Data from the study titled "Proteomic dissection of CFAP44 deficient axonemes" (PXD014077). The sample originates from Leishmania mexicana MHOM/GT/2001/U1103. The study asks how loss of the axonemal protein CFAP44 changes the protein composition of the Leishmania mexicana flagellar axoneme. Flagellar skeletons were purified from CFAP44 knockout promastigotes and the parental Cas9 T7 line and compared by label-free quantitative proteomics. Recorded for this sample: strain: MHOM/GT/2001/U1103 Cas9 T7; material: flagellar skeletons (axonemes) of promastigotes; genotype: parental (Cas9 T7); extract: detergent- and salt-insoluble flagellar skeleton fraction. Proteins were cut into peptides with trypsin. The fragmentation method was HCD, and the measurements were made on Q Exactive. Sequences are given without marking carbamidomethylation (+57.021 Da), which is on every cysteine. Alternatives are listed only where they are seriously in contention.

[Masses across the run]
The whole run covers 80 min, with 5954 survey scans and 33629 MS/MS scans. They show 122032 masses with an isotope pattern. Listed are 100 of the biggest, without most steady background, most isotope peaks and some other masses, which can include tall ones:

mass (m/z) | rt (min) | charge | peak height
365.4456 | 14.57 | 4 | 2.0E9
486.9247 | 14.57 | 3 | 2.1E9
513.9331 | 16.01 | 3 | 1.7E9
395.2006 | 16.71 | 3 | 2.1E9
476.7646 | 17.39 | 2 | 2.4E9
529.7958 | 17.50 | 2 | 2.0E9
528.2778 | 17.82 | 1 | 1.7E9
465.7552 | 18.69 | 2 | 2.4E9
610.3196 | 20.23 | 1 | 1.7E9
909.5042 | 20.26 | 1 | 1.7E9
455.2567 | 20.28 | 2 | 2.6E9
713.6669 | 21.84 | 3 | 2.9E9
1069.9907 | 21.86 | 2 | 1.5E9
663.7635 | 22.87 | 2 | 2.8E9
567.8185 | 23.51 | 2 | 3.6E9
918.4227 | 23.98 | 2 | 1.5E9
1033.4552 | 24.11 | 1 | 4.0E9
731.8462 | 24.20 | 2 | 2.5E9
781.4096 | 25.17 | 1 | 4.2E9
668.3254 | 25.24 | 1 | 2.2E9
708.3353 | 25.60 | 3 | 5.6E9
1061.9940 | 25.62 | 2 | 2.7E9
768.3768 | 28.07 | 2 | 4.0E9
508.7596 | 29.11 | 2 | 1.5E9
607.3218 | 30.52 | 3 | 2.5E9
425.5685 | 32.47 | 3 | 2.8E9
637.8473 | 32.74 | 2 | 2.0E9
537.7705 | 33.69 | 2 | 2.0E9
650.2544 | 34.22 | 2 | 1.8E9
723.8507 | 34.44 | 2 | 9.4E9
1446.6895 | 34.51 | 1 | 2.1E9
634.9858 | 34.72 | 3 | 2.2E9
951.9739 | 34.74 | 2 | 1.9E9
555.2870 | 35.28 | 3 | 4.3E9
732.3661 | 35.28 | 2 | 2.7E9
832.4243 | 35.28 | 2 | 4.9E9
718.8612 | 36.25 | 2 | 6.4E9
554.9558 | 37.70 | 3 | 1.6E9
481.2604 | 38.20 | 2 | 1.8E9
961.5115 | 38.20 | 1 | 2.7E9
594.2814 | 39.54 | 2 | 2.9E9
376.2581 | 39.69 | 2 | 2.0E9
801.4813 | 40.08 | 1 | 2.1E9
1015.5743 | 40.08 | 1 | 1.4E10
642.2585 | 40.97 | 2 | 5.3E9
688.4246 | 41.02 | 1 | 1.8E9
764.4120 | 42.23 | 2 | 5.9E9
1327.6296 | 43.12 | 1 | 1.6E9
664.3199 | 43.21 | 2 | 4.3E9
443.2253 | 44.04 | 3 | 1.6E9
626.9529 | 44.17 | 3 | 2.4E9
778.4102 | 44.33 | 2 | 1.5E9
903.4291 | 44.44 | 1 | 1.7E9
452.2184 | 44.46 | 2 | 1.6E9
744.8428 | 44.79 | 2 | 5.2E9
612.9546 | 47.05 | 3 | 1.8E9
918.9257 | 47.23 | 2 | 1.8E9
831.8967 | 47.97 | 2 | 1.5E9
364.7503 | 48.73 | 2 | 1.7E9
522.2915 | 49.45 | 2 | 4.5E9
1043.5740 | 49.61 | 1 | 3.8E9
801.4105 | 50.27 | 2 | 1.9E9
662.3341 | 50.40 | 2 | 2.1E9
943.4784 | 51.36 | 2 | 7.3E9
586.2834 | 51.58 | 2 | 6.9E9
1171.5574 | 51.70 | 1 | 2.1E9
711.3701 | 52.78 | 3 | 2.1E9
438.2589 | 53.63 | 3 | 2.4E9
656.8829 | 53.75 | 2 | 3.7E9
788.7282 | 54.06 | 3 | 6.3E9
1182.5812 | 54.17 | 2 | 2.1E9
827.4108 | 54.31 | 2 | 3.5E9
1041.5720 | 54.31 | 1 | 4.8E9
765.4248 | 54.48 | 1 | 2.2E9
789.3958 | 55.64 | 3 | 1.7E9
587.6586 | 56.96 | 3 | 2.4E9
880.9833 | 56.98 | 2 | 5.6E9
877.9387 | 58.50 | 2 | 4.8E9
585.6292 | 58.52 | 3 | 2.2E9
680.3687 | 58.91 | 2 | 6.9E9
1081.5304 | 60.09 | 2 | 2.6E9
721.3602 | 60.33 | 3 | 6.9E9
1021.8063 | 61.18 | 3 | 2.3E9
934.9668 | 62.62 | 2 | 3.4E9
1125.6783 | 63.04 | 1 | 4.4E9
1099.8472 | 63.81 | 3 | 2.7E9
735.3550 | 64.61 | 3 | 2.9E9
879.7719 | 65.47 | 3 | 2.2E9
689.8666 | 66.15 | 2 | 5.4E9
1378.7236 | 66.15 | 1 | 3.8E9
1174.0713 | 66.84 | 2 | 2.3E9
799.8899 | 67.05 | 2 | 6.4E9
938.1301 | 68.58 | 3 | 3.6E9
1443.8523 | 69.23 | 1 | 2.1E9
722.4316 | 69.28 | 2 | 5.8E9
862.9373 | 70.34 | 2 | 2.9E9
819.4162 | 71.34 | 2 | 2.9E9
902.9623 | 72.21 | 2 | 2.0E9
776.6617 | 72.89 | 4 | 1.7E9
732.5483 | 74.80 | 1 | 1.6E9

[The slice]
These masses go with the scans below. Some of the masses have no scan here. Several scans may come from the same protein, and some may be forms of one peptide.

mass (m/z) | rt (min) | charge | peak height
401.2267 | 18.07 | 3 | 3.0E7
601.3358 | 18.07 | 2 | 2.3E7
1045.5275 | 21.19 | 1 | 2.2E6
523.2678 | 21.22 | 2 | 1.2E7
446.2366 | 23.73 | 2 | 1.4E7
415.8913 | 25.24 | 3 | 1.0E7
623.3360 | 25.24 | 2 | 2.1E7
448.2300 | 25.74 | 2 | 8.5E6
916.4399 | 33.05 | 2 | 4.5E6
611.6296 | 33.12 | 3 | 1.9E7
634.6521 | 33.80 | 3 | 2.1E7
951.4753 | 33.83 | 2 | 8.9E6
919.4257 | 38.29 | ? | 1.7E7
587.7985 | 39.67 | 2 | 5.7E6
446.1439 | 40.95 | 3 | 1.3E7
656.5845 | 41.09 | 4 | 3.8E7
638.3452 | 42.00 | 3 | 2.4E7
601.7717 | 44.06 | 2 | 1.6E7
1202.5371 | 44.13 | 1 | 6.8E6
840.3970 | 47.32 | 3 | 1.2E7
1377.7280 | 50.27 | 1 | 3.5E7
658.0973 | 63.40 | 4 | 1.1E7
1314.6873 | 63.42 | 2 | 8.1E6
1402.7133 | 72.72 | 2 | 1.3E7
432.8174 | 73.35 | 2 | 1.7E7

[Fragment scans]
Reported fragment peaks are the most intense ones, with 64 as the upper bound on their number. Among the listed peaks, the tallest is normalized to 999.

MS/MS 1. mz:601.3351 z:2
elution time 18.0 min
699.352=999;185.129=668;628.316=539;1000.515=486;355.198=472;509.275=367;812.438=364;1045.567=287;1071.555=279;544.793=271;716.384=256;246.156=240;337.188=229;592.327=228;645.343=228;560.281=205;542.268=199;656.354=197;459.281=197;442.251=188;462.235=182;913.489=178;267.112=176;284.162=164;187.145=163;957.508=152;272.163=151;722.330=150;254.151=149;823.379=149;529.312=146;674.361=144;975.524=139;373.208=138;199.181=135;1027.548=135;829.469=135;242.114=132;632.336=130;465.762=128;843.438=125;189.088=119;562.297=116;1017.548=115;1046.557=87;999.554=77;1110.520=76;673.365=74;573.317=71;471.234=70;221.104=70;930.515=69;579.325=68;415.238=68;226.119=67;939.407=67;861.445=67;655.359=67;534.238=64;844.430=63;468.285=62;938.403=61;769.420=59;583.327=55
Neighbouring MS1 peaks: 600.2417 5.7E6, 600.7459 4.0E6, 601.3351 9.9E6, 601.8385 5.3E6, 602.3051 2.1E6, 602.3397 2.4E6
Ranking:
#1 LASTIAGEQRR	almost certain
Assigned peaks:
mz,ion
459.281,y3
645.343,y5
716.384,y6
829.469,y7
415.238,y7 2+
930.515,y8
465.762,y8 2+
1017.548,y9
509.275,y9 2+
544.793,y10 2+
185.129,b2
272.163,b3
373.208,b4
1027.548,b10
442.251,y3-NH3
628.316,y5-NH3
699.352,y6-NH3
812.438,y7-NH3
913.489,y8-NH3
1000.515,y9-NH3
1071.555,y10-NH3
254.151,b3-H2O
355.198,b4-H2O
468.285,b5-H2O
592.327,prec-H2O 2+
189.088,int. ST
471.234,int. GEQR

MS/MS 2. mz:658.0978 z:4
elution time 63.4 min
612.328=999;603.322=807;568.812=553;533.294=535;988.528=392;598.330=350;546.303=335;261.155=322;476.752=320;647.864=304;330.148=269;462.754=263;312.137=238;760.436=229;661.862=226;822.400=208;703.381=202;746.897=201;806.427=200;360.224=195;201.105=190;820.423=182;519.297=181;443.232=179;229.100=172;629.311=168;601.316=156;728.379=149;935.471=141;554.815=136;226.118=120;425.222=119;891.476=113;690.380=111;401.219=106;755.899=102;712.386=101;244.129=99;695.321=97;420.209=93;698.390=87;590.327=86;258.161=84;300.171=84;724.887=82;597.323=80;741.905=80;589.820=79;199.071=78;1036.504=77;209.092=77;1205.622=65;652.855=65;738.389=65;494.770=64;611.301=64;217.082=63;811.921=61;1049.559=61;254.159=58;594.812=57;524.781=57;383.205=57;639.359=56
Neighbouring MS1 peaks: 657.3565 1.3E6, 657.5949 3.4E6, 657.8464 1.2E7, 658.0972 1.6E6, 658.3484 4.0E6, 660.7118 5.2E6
Ranking:
#1 RPERGEGGILASVTSEPMTLWVNK selected as M+2	almost certain
Assigned peaks:
mz,ion
261.155,y2
360.224,y3
546.303,y4
760.436,y6
891.476,y7
988.528,y8
494.770,y8 2+
254.159,b2
383.205,b3
420.209,b8 2+
476.752,b9 2+
533.294,b10 2+
568.812,b11 2+
612.328,b12 2+
661.862,b13 2+
712.386,b14 2+
755.899,b15 2+
820.423,b16 2+
244.129,y2-NH3
935.471,b9-NH3
524.781,b10-NH3 2+
603.322,b12-H2O 2+
652.855,b13-H2O 2+
703.381,b14-H2O 2+
746.897,b15-H2O 2+
199.071,int. SE-H2O
201.105,int. PM-CO
217.082,int. SE
229.100,int. PM
300.171,int. LW
312.137,int. PMT-H2O
330.148,int. PMT
401.219,int. TLW
443.232,int. PMTL
629.311,int. PMTLW
728.379,int. PMTLWV

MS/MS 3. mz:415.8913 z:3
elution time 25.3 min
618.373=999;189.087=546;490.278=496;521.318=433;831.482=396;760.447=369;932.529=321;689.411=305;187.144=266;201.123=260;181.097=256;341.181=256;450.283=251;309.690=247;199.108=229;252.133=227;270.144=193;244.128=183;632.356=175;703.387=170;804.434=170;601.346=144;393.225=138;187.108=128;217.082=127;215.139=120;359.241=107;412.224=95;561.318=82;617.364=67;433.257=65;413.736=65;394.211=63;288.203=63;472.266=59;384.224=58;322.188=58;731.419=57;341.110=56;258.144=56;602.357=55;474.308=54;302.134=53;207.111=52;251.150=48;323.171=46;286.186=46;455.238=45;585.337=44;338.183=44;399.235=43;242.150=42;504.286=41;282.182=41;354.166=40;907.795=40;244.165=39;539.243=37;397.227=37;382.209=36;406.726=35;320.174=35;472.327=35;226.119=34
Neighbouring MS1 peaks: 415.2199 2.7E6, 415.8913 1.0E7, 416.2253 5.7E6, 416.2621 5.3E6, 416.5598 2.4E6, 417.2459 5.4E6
Ranking:
#1 DTPTAAAPAFRK	almost certain
Assigned peaks:
mz,ion
450.283,y3
521.318,y4
618.373,y5
309.690,y5 2+
689.411,y6
760.447,y7
831.482,y8
932.529,y9
217.082,b2
286.186,y2-NH3
433.257,y3-NH3
601.346,y5-NH3
539.243,b6-H2O
189.087,a2
181.097,int. TP-H2O
199.108,int. TP
226.119,int. TAA-H2O
244.128,int. TAA
252.133,int. PTA-H2O
270.144,int. PTA
341.181,int. PTAA
472.266,int. PAFR

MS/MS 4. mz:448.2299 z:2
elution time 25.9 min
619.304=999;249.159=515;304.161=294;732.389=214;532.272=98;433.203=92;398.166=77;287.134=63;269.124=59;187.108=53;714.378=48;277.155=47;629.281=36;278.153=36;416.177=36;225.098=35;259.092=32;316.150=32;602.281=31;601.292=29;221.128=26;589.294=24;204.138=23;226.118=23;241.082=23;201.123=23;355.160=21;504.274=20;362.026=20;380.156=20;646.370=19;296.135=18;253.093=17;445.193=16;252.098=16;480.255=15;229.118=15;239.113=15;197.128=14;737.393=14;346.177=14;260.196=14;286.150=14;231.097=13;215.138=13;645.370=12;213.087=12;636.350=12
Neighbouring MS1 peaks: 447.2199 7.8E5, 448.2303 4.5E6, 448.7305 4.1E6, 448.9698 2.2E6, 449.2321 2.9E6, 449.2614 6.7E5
Ranking:
#1 YLSVEER	almost certain
Assigned peaks:
mz,ion
304.161,y2
433.203,y3
532.272,y4
619.304,y5
732.389,y6
277.155,b2
286.150,y2-H2O
287.134,y2-NH3
416.177,y3-NH3
601.292,y5-H2O
602.281,y5-NH3
714.378,y6-H2O
346.177,b3-H2O
249.159,a2
187.108,int. SV
201.123,int. LS
229.118,int. VE
231.097,int. EE-CO
241.082,int. EE-H2O
259.092,int. EE
316.150,int. SVE
445.193,int. SVEE

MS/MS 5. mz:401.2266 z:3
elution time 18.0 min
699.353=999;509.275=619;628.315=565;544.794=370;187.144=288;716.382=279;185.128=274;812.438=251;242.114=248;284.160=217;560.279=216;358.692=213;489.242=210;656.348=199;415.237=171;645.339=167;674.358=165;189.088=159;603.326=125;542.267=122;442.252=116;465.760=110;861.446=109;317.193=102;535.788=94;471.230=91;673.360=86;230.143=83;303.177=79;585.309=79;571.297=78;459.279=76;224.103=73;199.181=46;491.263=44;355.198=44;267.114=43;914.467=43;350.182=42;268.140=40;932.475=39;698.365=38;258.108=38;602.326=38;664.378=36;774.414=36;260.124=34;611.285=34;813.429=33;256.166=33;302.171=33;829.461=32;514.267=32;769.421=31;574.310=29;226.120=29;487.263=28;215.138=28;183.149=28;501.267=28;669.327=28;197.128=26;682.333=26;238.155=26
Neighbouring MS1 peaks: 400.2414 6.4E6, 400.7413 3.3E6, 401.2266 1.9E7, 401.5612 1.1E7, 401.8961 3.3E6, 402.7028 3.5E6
The same neutral mass as scan 1, in a different charge state and at about the same time. Shared peaks include that scan's y3, y5, y6, y7, y7 2+, y8 2+, y9 2+ and y10 2+.
Ranking:
#1 LASTIAGEQRR	almost certain
Assigned peaks:
mz,ion
459.279,y3
230.143,y3 2+
645.339,y5
716.382,y6
358.692,y6 2+
829.461,y7
415.237,y7 2+
465.760,y8 2+
509.275,y9 2+
544.794,y10 2+
185.128,b2
442.252,y3-NH3
571.297,y4-NH3
628.315,y5-NH3
698.365,y6-H2O
699.353,y6-NH3
350.182,y6-NH3 2+
812.438,y7-NH3
535.788,y10-H2O 2+
355.198,b4-H2O
187.144,int. TI-CO
189.088,int. ST
197.128,int. TI-H2O
215.138,int. TI
242.114,int. AST-H2O
258.108,int. EQ
260.124,int. AST
284.160,int. STI-H2O
302.171,int. STI
471.230,int. GEQR

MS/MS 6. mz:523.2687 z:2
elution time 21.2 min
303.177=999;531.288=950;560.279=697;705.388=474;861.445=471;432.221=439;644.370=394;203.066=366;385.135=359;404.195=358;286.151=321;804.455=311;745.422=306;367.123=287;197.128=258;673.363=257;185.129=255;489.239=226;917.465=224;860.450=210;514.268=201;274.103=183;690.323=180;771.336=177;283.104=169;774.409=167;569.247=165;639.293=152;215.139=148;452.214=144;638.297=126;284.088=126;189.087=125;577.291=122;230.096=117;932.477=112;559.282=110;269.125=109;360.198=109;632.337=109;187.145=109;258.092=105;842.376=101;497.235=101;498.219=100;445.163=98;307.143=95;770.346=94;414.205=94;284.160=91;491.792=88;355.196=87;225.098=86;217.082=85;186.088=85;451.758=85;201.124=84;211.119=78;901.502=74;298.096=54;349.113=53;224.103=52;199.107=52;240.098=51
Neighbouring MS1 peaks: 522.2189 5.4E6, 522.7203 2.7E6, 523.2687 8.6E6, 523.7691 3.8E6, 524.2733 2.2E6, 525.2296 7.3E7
Ranking:
#1 QGDTLVEQR	almost certain
Assigned peaks:
mz,ion
303.177,y2
432.221,y3
531.288,y4
644.370,y5
745.422,y6
860.450,y7
917.465,y8
186.088,b2
286.151,y2-NH3
414.205,y3-H2O
283.104,b3-H2O
284.088,b3-NH3
385.135,b4-NH3
497.235,b5-H2O
498.219,b5-NH3
514.268,prec-H2O 2+
274.103,int. GDT

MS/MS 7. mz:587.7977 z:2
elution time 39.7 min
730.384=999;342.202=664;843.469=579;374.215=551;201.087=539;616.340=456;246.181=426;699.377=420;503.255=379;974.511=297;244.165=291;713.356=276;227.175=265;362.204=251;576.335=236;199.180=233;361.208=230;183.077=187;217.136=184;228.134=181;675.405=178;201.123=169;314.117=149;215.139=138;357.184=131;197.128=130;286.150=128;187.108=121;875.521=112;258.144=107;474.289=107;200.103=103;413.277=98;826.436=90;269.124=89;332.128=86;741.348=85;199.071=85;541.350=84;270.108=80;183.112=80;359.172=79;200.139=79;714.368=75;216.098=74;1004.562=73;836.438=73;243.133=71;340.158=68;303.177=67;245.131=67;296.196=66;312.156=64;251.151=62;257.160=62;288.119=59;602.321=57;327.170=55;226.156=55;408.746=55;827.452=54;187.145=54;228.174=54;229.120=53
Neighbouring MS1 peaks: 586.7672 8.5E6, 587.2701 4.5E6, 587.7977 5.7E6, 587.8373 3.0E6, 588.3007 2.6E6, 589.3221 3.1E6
Ranking:
#1 EAMLNLEAQR	almost certain
Assigned peaks:
mz,ion
303.177,y2
374.215,y3
503.255,y4
616.340,y5
730.384,y6
843.469,y7
974.511,y8
201.087,b2
332.128,b3
286.150,y2-NH3
357.184,y3-NH3
713.356,y6-NH3
826.436,y7-NH3
183.077,b2-H2O
314.117,b3-H2O
200.103,int. AQ
200.139,int. LN-CO
215.139,int. LE-CO
217.136,int. ML-CO
228.134,int. LN
243.133,int. LE
245.131,int. ML
359.172,int. MLN

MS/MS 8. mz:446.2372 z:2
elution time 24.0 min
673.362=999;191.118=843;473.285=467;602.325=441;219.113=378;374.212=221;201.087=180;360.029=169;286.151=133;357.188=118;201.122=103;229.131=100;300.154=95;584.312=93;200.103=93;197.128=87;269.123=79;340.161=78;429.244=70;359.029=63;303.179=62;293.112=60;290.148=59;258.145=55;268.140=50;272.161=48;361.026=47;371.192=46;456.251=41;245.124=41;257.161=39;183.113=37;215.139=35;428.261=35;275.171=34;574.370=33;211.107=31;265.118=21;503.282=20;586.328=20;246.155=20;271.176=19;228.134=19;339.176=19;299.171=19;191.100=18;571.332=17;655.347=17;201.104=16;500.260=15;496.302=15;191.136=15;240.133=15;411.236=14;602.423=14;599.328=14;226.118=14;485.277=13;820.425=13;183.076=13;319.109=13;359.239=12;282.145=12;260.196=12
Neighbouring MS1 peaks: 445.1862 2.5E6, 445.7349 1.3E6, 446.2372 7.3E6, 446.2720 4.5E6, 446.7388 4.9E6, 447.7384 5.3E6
Ranking:
#1 AFAEVAQR	almost certain
Assigned peaks:
mz,ion
303.179,y2
374.212,y3
473.285,y4
602.325,y5
673.362,y6
820.425,y7
219.113,b2
290.148,b3
286.151,y2-NH3
357.188,y3-NH3
456.251,y4-NH3
584.312,y5-H2O
655.347,y6-H2O
201.104,b2-H2O
500.260,b5-H2O
191.118,a2
183.076,int. AE-H2O
200.103,int. AQ
201.087,int. AE
282.145,int. AEV-H2O
299.171,int. VAQ
300.154,int. AEV
371.192,int. AEVA

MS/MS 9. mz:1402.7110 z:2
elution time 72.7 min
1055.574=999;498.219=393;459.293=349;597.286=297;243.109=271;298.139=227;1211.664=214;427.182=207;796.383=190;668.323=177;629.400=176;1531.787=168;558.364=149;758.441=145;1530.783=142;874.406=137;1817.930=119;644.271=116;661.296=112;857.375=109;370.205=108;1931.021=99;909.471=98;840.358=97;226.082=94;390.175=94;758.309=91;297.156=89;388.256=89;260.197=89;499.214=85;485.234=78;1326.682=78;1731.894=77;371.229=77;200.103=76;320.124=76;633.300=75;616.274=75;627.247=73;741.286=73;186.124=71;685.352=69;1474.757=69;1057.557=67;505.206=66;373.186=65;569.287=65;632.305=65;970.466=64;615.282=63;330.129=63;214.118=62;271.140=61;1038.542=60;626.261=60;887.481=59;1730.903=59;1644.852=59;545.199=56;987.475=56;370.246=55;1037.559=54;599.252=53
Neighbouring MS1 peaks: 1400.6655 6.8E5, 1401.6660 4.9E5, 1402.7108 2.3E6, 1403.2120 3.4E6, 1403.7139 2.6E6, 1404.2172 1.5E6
Ranking:
#1 NQFDGVNVLSSLGFDGVPAEEAVAQLK	almost certain
Assigned peaks:
mz,ion
260.197,y2
388.256,y3
459.293,y4
558.364,y5
629.400,y6
758.441,y7
887.481,y8
1055.574,y10
1211.664,y12
1326.682,y13
1530.783,y15
1730.903,y17
1817.930,y18
909.471,y18 2+
1931.021,y19
243.109,b2
390.175,b3
505.206,b4
661.296,b6
874.406,b8
987.475,b9
370.246,y3-H2O
371.229,y3-NH3
1037.559,y10-H2O
1038.542,y10-NH3
226.082,b2-NH3
545.199,b5-NH3
644.271,b6-NH3
758.309,b7-NH3
857.375,b8-NH3
970.466,b9-NH3
633.300,a6
186.124,int. VN-CO
200.103,int. AQ
214.118,int. VN
271.140,int. GVN
298.139,int. PAE
320.124,int. FDG
330.129,int. AEE
427.182,int. PAEE
498.219,int. PAEEA
597.286,int. PAEEAV
1531.787,y15 iso1
1731.894,y17 iso1

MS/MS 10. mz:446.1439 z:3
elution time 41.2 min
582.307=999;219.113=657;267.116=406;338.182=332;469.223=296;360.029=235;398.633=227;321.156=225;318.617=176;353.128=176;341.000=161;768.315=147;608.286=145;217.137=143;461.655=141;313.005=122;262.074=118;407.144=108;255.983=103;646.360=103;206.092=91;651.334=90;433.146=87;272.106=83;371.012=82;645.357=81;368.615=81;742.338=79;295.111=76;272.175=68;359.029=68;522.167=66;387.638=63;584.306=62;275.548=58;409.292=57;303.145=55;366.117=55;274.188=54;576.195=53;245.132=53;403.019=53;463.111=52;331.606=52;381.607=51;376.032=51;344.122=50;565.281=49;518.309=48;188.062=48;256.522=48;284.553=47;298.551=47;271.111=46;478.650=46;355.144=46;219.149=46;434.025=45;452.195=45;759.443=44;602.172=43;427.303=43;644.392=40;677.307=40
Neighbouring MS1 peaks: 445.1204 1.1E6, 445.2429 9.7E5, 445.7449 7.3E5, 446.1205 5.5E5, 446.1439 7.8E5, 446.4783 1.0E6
Ranking: no reliable match

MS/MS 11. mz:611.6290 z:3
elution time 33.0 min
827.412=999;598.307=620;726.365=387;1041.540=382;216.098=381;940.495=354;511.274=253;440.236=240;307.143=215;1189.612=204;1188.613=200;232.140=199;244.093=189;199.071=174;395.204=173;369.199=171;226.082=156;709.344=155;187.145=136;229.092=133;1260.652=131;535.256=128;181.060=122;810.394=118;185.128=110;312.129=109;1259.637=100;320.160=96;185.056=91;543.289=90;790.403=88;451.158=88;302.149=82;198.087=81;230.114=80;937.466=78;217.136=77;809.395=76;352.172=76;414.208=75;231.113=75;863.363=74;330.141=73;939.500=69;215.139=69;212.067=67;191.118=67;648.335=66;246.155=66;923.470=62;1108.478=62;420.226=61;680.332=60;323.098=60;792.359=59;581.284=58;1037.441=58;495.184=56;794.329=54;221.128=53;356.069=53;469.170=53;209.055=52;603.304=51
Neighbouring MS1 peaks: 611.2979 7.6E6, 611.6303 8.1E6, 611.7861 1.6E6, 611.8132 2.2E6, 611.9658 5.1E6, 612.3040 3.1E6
Ranking:
#1 NENNTAFTITQSAAHGR selected as M+1	almost certain
Assigned peaks:
mz,ion
232.140,y2
369.199,y3
440.236,y4
511.274,y5
598.307,y6
726.365,y7
827.412,y8
414.208,y8 2+
940.495,y9
1041.540,y10
1188.613,y11
244.093,b2
352.172,y3-NH3
581.284,y6-NH3
709.344,y7-NH3
809.395,y8-H2O
923.470,y9-NH3
226.082,b2-H2O
792.359,b15-NH3 2+
216.098,a2
330.141,a3
187.145,int. TI-CO
215.139,int. TI
229.092,int. NN
230.114,int. TQ
302.149,int. TAF-H2O
320.160,int. TAF
810.394,y8-H2O iso1
1189.612,y11 iso1

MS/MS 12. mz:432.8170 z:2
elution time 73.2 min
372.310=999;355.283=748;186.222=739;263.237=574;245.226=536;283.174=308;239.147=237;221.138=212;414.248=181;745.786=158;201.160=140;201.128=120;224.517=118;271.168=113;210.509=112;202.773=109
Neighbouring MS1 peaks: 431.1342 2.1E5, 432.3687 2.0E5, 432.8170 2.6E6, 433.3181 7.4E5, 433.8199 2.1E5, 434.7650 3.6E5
Ranking: unassigned

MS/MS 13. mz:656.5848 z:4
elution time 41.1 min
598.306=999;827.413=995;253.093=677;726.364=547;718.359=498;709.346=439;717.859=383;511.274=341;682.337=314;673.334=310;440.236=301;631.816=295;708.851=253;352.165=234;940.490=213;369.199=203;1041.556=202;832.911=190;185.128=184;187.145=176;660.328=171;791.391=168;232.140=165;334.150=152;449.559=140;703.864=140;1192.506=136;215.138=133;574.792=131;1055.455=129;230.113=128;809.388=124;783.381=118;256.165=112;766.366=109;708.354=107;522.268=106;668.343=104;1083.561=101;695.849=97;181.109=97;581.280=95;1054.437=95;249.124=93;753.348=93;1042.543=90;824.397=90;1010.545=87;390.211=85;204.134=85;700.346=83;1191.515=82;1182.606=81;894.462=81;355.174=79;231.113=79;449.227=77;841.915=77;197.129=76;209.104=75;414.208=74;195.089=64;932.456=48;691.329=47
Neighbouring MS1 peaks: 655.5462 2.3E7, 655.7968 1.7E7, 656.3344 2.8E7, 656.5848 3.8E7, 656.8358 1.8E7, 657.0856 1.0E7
Ranking:
#1 HDVGLLRNENNTAFTITQSAAHGR selected as M+1	almost certain
Assigned peaks:
mz,ion
232.140,y2
369.199,y3
440.236,y4
511.274,y5
598.306,y6
726.364,y7
827.413,y8
414.208,y8 2+
940.490,y9
253.093,b2
352.165,b3
522.268,b5
574.792,b10 2+
631.816,b11 2+
682.337,b12 2+
717.859,b13 2+
791.391,b14 2+
841.915,b15 2+
581.280,y6-NH3
708.354,y7-H2O
355.174,y7-NH3 2+
334.150,b3-H2O
673.334,b12-H2O 2+
708.851,b13-H2O 2+
832.911,b15-H2O 2+
181.109,int. AH-CO
187.145,int. TI-CO
195.089,int. HG
197.129,int. TI-H2O
209.104,int. AH
215.138,int. TI
230.113,int. TQ
231.113,int. FT-H2O
249.124,int. FT
709.346,b13-H2O 2+ iso1
718.359,b13 2+ iso1

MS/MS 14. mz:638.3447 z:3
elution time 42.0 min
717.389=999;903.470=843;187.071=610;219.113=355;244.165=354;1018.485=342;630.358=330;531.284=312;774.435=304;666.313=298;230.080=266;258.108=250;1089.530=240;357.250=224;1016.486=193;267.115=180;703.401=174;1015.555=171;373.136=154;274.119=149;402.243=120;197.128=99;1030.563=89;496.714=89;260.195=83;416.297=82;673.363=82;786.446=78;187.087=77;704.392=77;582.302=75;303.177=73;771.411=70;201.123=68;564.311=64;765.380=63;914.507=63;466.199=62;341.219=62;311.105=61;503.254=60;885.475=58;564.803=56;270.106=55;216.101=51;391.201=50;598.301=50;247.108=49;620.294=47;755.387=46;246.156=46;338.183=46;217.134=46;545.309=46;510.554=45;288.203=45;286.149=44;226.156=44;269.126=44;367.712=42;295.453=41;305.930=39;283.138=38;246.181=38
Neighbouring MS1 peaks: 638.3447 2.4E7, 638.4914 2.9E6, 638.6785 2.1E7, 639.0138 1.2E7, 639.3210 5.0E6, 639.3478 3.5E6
Ranking:
#1 LRDGQQTVTQLQADIAR	more likely than not
Assigned peaks:
mz,ion
246.156,y2
545.309,y5
673.363,y6
786.446,y7
914.507,y8
1015.555,y9
391.201,b7-H2O 2+

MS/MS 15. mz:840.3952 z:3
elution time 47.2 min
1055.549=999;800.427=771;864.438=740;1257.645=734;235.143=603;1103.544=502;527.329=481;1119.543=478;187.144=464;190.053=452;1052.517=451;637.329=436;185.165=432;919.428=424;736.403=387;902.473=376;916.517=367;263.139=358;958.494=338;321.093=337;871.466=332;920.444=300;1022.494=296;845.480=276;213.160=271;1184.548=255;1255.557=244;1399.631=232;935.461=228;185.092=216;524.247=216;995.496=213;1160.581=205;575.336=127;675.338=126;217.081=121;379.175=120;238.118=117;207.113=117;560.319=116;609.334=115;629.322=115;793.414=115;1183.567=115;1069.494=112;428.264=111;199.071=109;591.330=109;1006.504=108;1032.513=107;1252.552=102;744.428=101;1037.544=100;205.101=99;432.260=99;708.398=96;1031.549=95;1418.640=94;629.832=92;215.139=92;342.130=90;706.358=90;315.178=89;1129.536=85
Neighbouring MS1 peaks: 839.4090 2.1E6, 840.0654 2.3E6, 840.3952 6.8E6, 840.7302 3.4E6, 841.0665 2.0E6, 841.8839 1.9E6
Ranking: no reliable match

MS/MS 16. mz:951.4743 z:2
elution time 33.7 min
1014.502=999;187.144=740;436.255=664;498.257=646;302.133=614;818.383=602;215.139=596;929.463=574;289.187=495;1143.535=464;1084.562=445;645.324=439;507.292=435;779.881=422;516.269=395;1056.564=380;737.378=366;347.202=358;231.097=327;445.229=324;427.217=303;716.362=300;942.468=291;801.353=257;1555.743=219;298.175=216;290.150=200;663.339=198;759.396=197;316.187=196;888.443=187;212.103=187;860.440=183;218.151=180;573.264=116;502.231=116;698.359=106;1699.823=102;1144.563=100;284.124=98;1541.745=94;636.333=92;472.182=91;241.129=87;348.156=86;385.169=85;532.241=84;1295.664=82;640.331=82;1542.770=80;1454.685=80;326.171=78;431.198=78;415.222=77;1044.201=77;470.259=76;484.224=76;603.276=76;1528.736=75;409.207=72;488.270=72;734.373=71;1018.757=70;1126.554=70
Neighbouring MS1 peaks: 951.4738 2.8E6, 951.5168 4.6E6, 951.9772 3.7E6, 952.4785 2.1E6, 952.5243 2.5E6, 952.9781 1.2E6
Ranking:
#1 TLESATREPVPNMEATR	highly likely
Assigned peaks:
mz,ion
347.202,y3
818.383,y7
1014.502,y9
1143.535,y10
779.881,y14 2+
215.139,b2
759.396,b7
888.443,b8
1084.562,b10
1295.664,b12
1555.743,b14
801.353,y7-NH3
1454.685,y13-NH3
1541.745,y14-NH3
326.171,b3-H2O
187.144,a2
316.187,a3
860.440,a8
1056.564,a10
942.468,prec-H2O 2+
284.124,int. EAT-H2O
302.133,int. EAT
472.182,int. PNME

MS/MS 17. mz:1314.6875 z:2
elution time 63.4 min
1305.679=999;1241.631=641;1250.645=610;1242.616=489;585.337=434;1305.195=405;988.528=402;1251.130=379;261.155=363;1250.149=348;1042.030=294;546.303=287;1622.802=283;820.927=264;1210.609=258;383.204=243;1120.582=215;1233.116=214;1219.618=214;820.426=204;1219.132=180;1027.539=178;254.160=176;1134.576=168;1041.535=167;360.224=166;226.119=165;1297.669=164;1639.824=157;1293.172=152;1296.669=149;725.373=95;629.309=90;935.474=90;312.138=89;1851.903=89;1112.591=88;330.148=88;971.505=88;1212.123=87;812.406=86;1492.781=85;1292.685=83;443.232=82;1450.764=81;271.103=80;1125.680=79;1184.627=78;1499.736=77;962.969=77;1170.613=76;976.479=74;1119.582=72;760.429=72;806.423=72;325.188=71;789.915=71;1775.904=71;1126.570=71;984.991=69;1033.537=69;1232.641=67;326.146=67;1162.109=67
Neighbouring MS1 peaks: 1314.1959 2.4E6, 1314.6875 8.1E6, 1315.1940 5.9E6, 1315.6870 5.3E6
Ranking:
#1 RPERGEGGILASVTSEPMTLWVNK selected as M+1	highly likely
Assigned peaks:
mz,ion
261.155,y2
360.224,y3
546.303,y4
760.429,y6
988.528,y8
254.160,b2
383.204,b3
725.373,b6
1639.824,b16
820.426,b16 2+
984.991,b19 2+
1041.535,b20 2+
1134.576,b21 2+
971.505,y8-NH3
935.474,b9-NH3
1119.582,b11-NH3
1492.781,b15-H2O
1622.802,b16-NH3
976.479,b19-NH3 2+
1305.679,prec-NH3 2+
312.138,int. PMT-H2O
330.148,int. PMT
443.232,int. PMTL
629.309,int. PMTLW
820.927,b16 2+ iso1
1042.030,b20 2+ iso1
1120.582,b11-NH3 iso1

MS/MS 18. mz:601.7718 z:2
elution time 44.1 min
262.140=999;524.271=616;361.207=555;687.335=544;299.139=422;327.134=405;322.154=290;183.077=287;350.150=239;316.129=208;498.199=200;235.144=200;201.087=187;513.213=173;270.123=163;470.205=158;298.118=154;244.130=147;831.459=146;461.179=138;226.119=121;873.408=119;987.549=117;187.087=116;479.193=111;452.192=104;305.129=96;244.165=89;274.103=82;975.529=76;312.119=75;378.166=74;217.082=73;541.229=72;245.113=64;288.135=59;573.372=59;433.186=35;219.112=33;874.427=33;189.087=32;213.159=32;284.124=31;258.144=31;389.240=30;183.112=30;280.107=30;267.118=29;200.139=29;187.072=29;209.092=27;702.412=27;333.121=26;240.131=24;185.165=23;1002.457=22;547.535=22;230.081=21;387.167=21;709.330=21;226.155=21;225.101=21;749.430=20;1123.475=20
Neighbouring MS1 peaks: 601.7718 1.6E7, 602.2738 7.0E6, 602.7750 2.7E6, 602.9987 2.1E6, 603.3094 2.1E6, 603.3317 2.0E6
Ranking:
#1 EAEWYYVDK	almost certain
Assigned peaks:
mz,ion
262.140,y2
361.207,y3
524.271,y4
687.335,y5
873.408,y6
1002.457,y7
201.087,b2
244.130,y2-H2O
245.113,y2-NH3
183.077,b2-H2O
312.119,b3-H2O
498.199,b4-H2O
288.135,int. EW-CO
298.118,int. EW-H2O
299.139,int. YY-CO
316.129,int. EW
322.154,int. WY-CO
327.134,int. YY
350.150,int. WY
378.166,int. YVD
387.167,int. AEW
461.179,int. EWY-H2O
479.193,int. EWY
513.213,int. WYY
541.229,int. YYVD

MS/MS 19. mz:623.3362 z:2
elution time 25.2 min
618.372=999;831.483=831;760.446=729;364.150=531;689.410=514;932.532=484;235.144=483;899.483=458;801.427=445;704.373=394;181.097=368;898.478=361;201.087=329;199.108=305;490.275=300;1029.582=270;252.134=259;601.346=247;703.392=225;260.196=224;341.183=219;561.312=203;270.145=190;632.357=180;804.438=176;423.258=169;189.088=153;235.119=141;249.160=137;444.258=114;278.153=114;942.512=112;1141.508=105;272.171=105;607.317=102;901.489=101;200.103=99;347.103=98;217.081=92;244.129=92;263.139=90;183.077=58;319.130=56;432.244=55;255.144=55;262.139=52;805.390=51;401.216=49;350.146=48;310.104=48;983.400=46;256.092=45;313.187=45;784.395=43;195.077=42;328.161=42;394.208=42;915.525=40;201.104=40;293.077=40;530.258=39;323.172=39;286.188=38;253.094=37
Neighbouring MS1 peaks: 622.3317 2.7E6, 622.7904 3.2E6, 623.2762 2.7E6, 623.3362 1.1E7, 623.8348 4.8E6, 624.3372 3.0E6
The same neutral mass as scan 3, at another charge and at about the same time. Shared peaks include scan 3's b2, y5, y6, y7, y8 and y9.
Ranking:
#1 DTPTAAAPAFRK	almost certain
Assigned peaks:
mz,ion
618.372,y5
689.410,y6
760.446,y7
831.483,y8
932.532,y9
1029.582,y10
217.081,b2
286.188,y2-NH3
601.346,y5-NH3
189.088,a2
244.129,int. TAA
252.134,int. PTA-H2O
270.145,int. PTA
341.183,int. PTAA

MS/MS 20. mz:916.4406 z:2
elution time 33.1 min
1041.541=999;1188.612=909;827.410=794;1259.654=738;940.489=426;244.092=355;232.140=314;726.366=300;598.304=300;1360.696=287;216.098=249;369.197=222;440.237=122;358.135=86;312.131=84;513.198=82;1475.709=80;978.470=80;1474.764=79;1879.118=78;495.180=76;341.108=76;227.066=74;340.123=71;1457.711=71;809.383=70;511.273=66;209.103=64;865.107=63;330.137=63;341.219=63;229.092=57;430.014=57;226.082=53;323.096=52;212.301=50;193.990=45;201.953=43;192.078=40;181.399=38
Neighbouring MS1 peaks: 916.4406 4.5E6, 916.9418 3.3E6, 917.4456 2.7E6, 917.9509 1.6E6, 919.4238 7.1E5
Ranking:
#1 NENNTAFTITQSAAHGR	almost certain
Assigned peaks:
mz,ion
232.140,y2
369.197,y3
440.237,y4
511.273,y5
598.304,y6
726.366,y7
827.410,y8
940.489,y9
1041.541,y10
1188.612,y11
1259.654,y12
1360.696,y13
244.092,b2
358.135,b3
1457.711,y14-NH3
226.082,b2-H2O
227.066,b2-NH3
340.123,b3-H2O
341.108,b3-NH3
216.098,a2
330.137,a3
209.103,int. AH
229.092,int. NN

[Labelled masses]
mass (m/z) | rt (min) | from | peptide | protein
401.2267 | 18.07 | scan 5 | LASTIAGEQRR | Uncharacterized protein (E9B463)
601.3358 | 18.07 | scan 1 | LASTIAGEQRR | Uncharacterized protein (E9B463)
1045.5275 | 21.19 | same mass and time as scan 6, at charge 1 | QGDTLVEQR | Uncharacterized protein (E9APK6)
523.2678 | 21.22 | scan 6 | QGDTLVEQR | Uncharacterized protein (E9APK6)
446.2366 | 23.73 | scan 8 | AFAEVAQR | Uncharacterized protein (E9APK6)
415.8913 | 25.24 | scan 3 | DTPTAAAPAFRK | Uncharacterized protein (E9APK6)
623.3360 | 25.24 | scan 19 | DTPTAAAPAFRK | Uncharacterized protein (E9APK6)
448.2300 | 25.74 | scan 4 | YLSVEER | Uncharacterized protein (E9APK6)
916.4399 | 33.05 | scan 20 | NENNTAFTITQSAAHGR | Uncharacterized protein (E9APK6)
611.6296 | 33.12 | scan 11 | NENNTAFTITQSAAHGR selected as M+1 | Uncharacterized protein (E9APK6)
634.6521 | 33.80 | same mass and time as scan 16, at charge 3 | TLESATREPVPNMEATR | Uncharacterized protein (E9APK6)
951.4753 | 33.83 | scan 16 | TLESATREPVPNMEATR | Uncharacterized protein (E9APK6)
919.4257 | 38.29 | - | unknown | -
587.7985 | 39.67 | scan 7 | EAMLNLEAQR | Uncharacterized protein (E9B463)
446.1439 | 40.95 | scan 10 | unknown | -
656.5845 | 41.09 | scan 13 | HDVGLLRNENNTAFTITQSAAHGR selected as M+1 | Uncharacterized protein (E9APK6)
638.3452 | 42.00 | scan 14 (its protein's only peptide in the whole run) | LRDGQQTVTQLQADIAR (uncertain) | Uncharacterized protein (E9AJN1), if the peptide is right (rests on one peptide)
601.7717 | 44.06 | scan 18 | EAEWYYVDK | Uncharacterized protein (E9B463)
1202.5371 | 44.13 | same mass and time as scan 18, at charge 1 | EAEWYYVDK | Uncharacterized protein (E9B463)
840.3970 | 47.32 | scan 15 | unknown | -
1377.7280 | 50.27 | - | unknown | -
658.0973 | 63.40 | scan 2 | RPERGEGGILASVTSEPMTLWVNK selected as M+2 | Uncharacterized protein (E9B463)
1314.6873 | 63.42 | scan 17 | RPERGEGGILASVTSEPMTLWVNK selected as M+1 | Uncharacterized protein (E9B463)
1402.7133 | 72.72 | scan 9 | NQFDGVNVLSSLGFDGVPAEEAVAQLK | Uncharacterized protein (E9B463)
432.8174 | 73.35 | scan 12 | unknown | -

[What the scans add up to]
- Scans 1, 2, 5, 7, 9, 17 and 18: 5 peptides of Uncharacterized protein (LMXM_32_2240, E9B463). These scans cover residues 172-181, 195-205, 221-247, 255-263 and 285-308 of its 311 residues.
- Scans 3, 4, 6, 8, 11, 13, 16, 19 and 20: 7 peptides of Uncharacterized protein (LMXM_14_0120, E9APK6). These scans cover residues 133-156, 189-221, 242-249 and 262-273 of its 351 residues.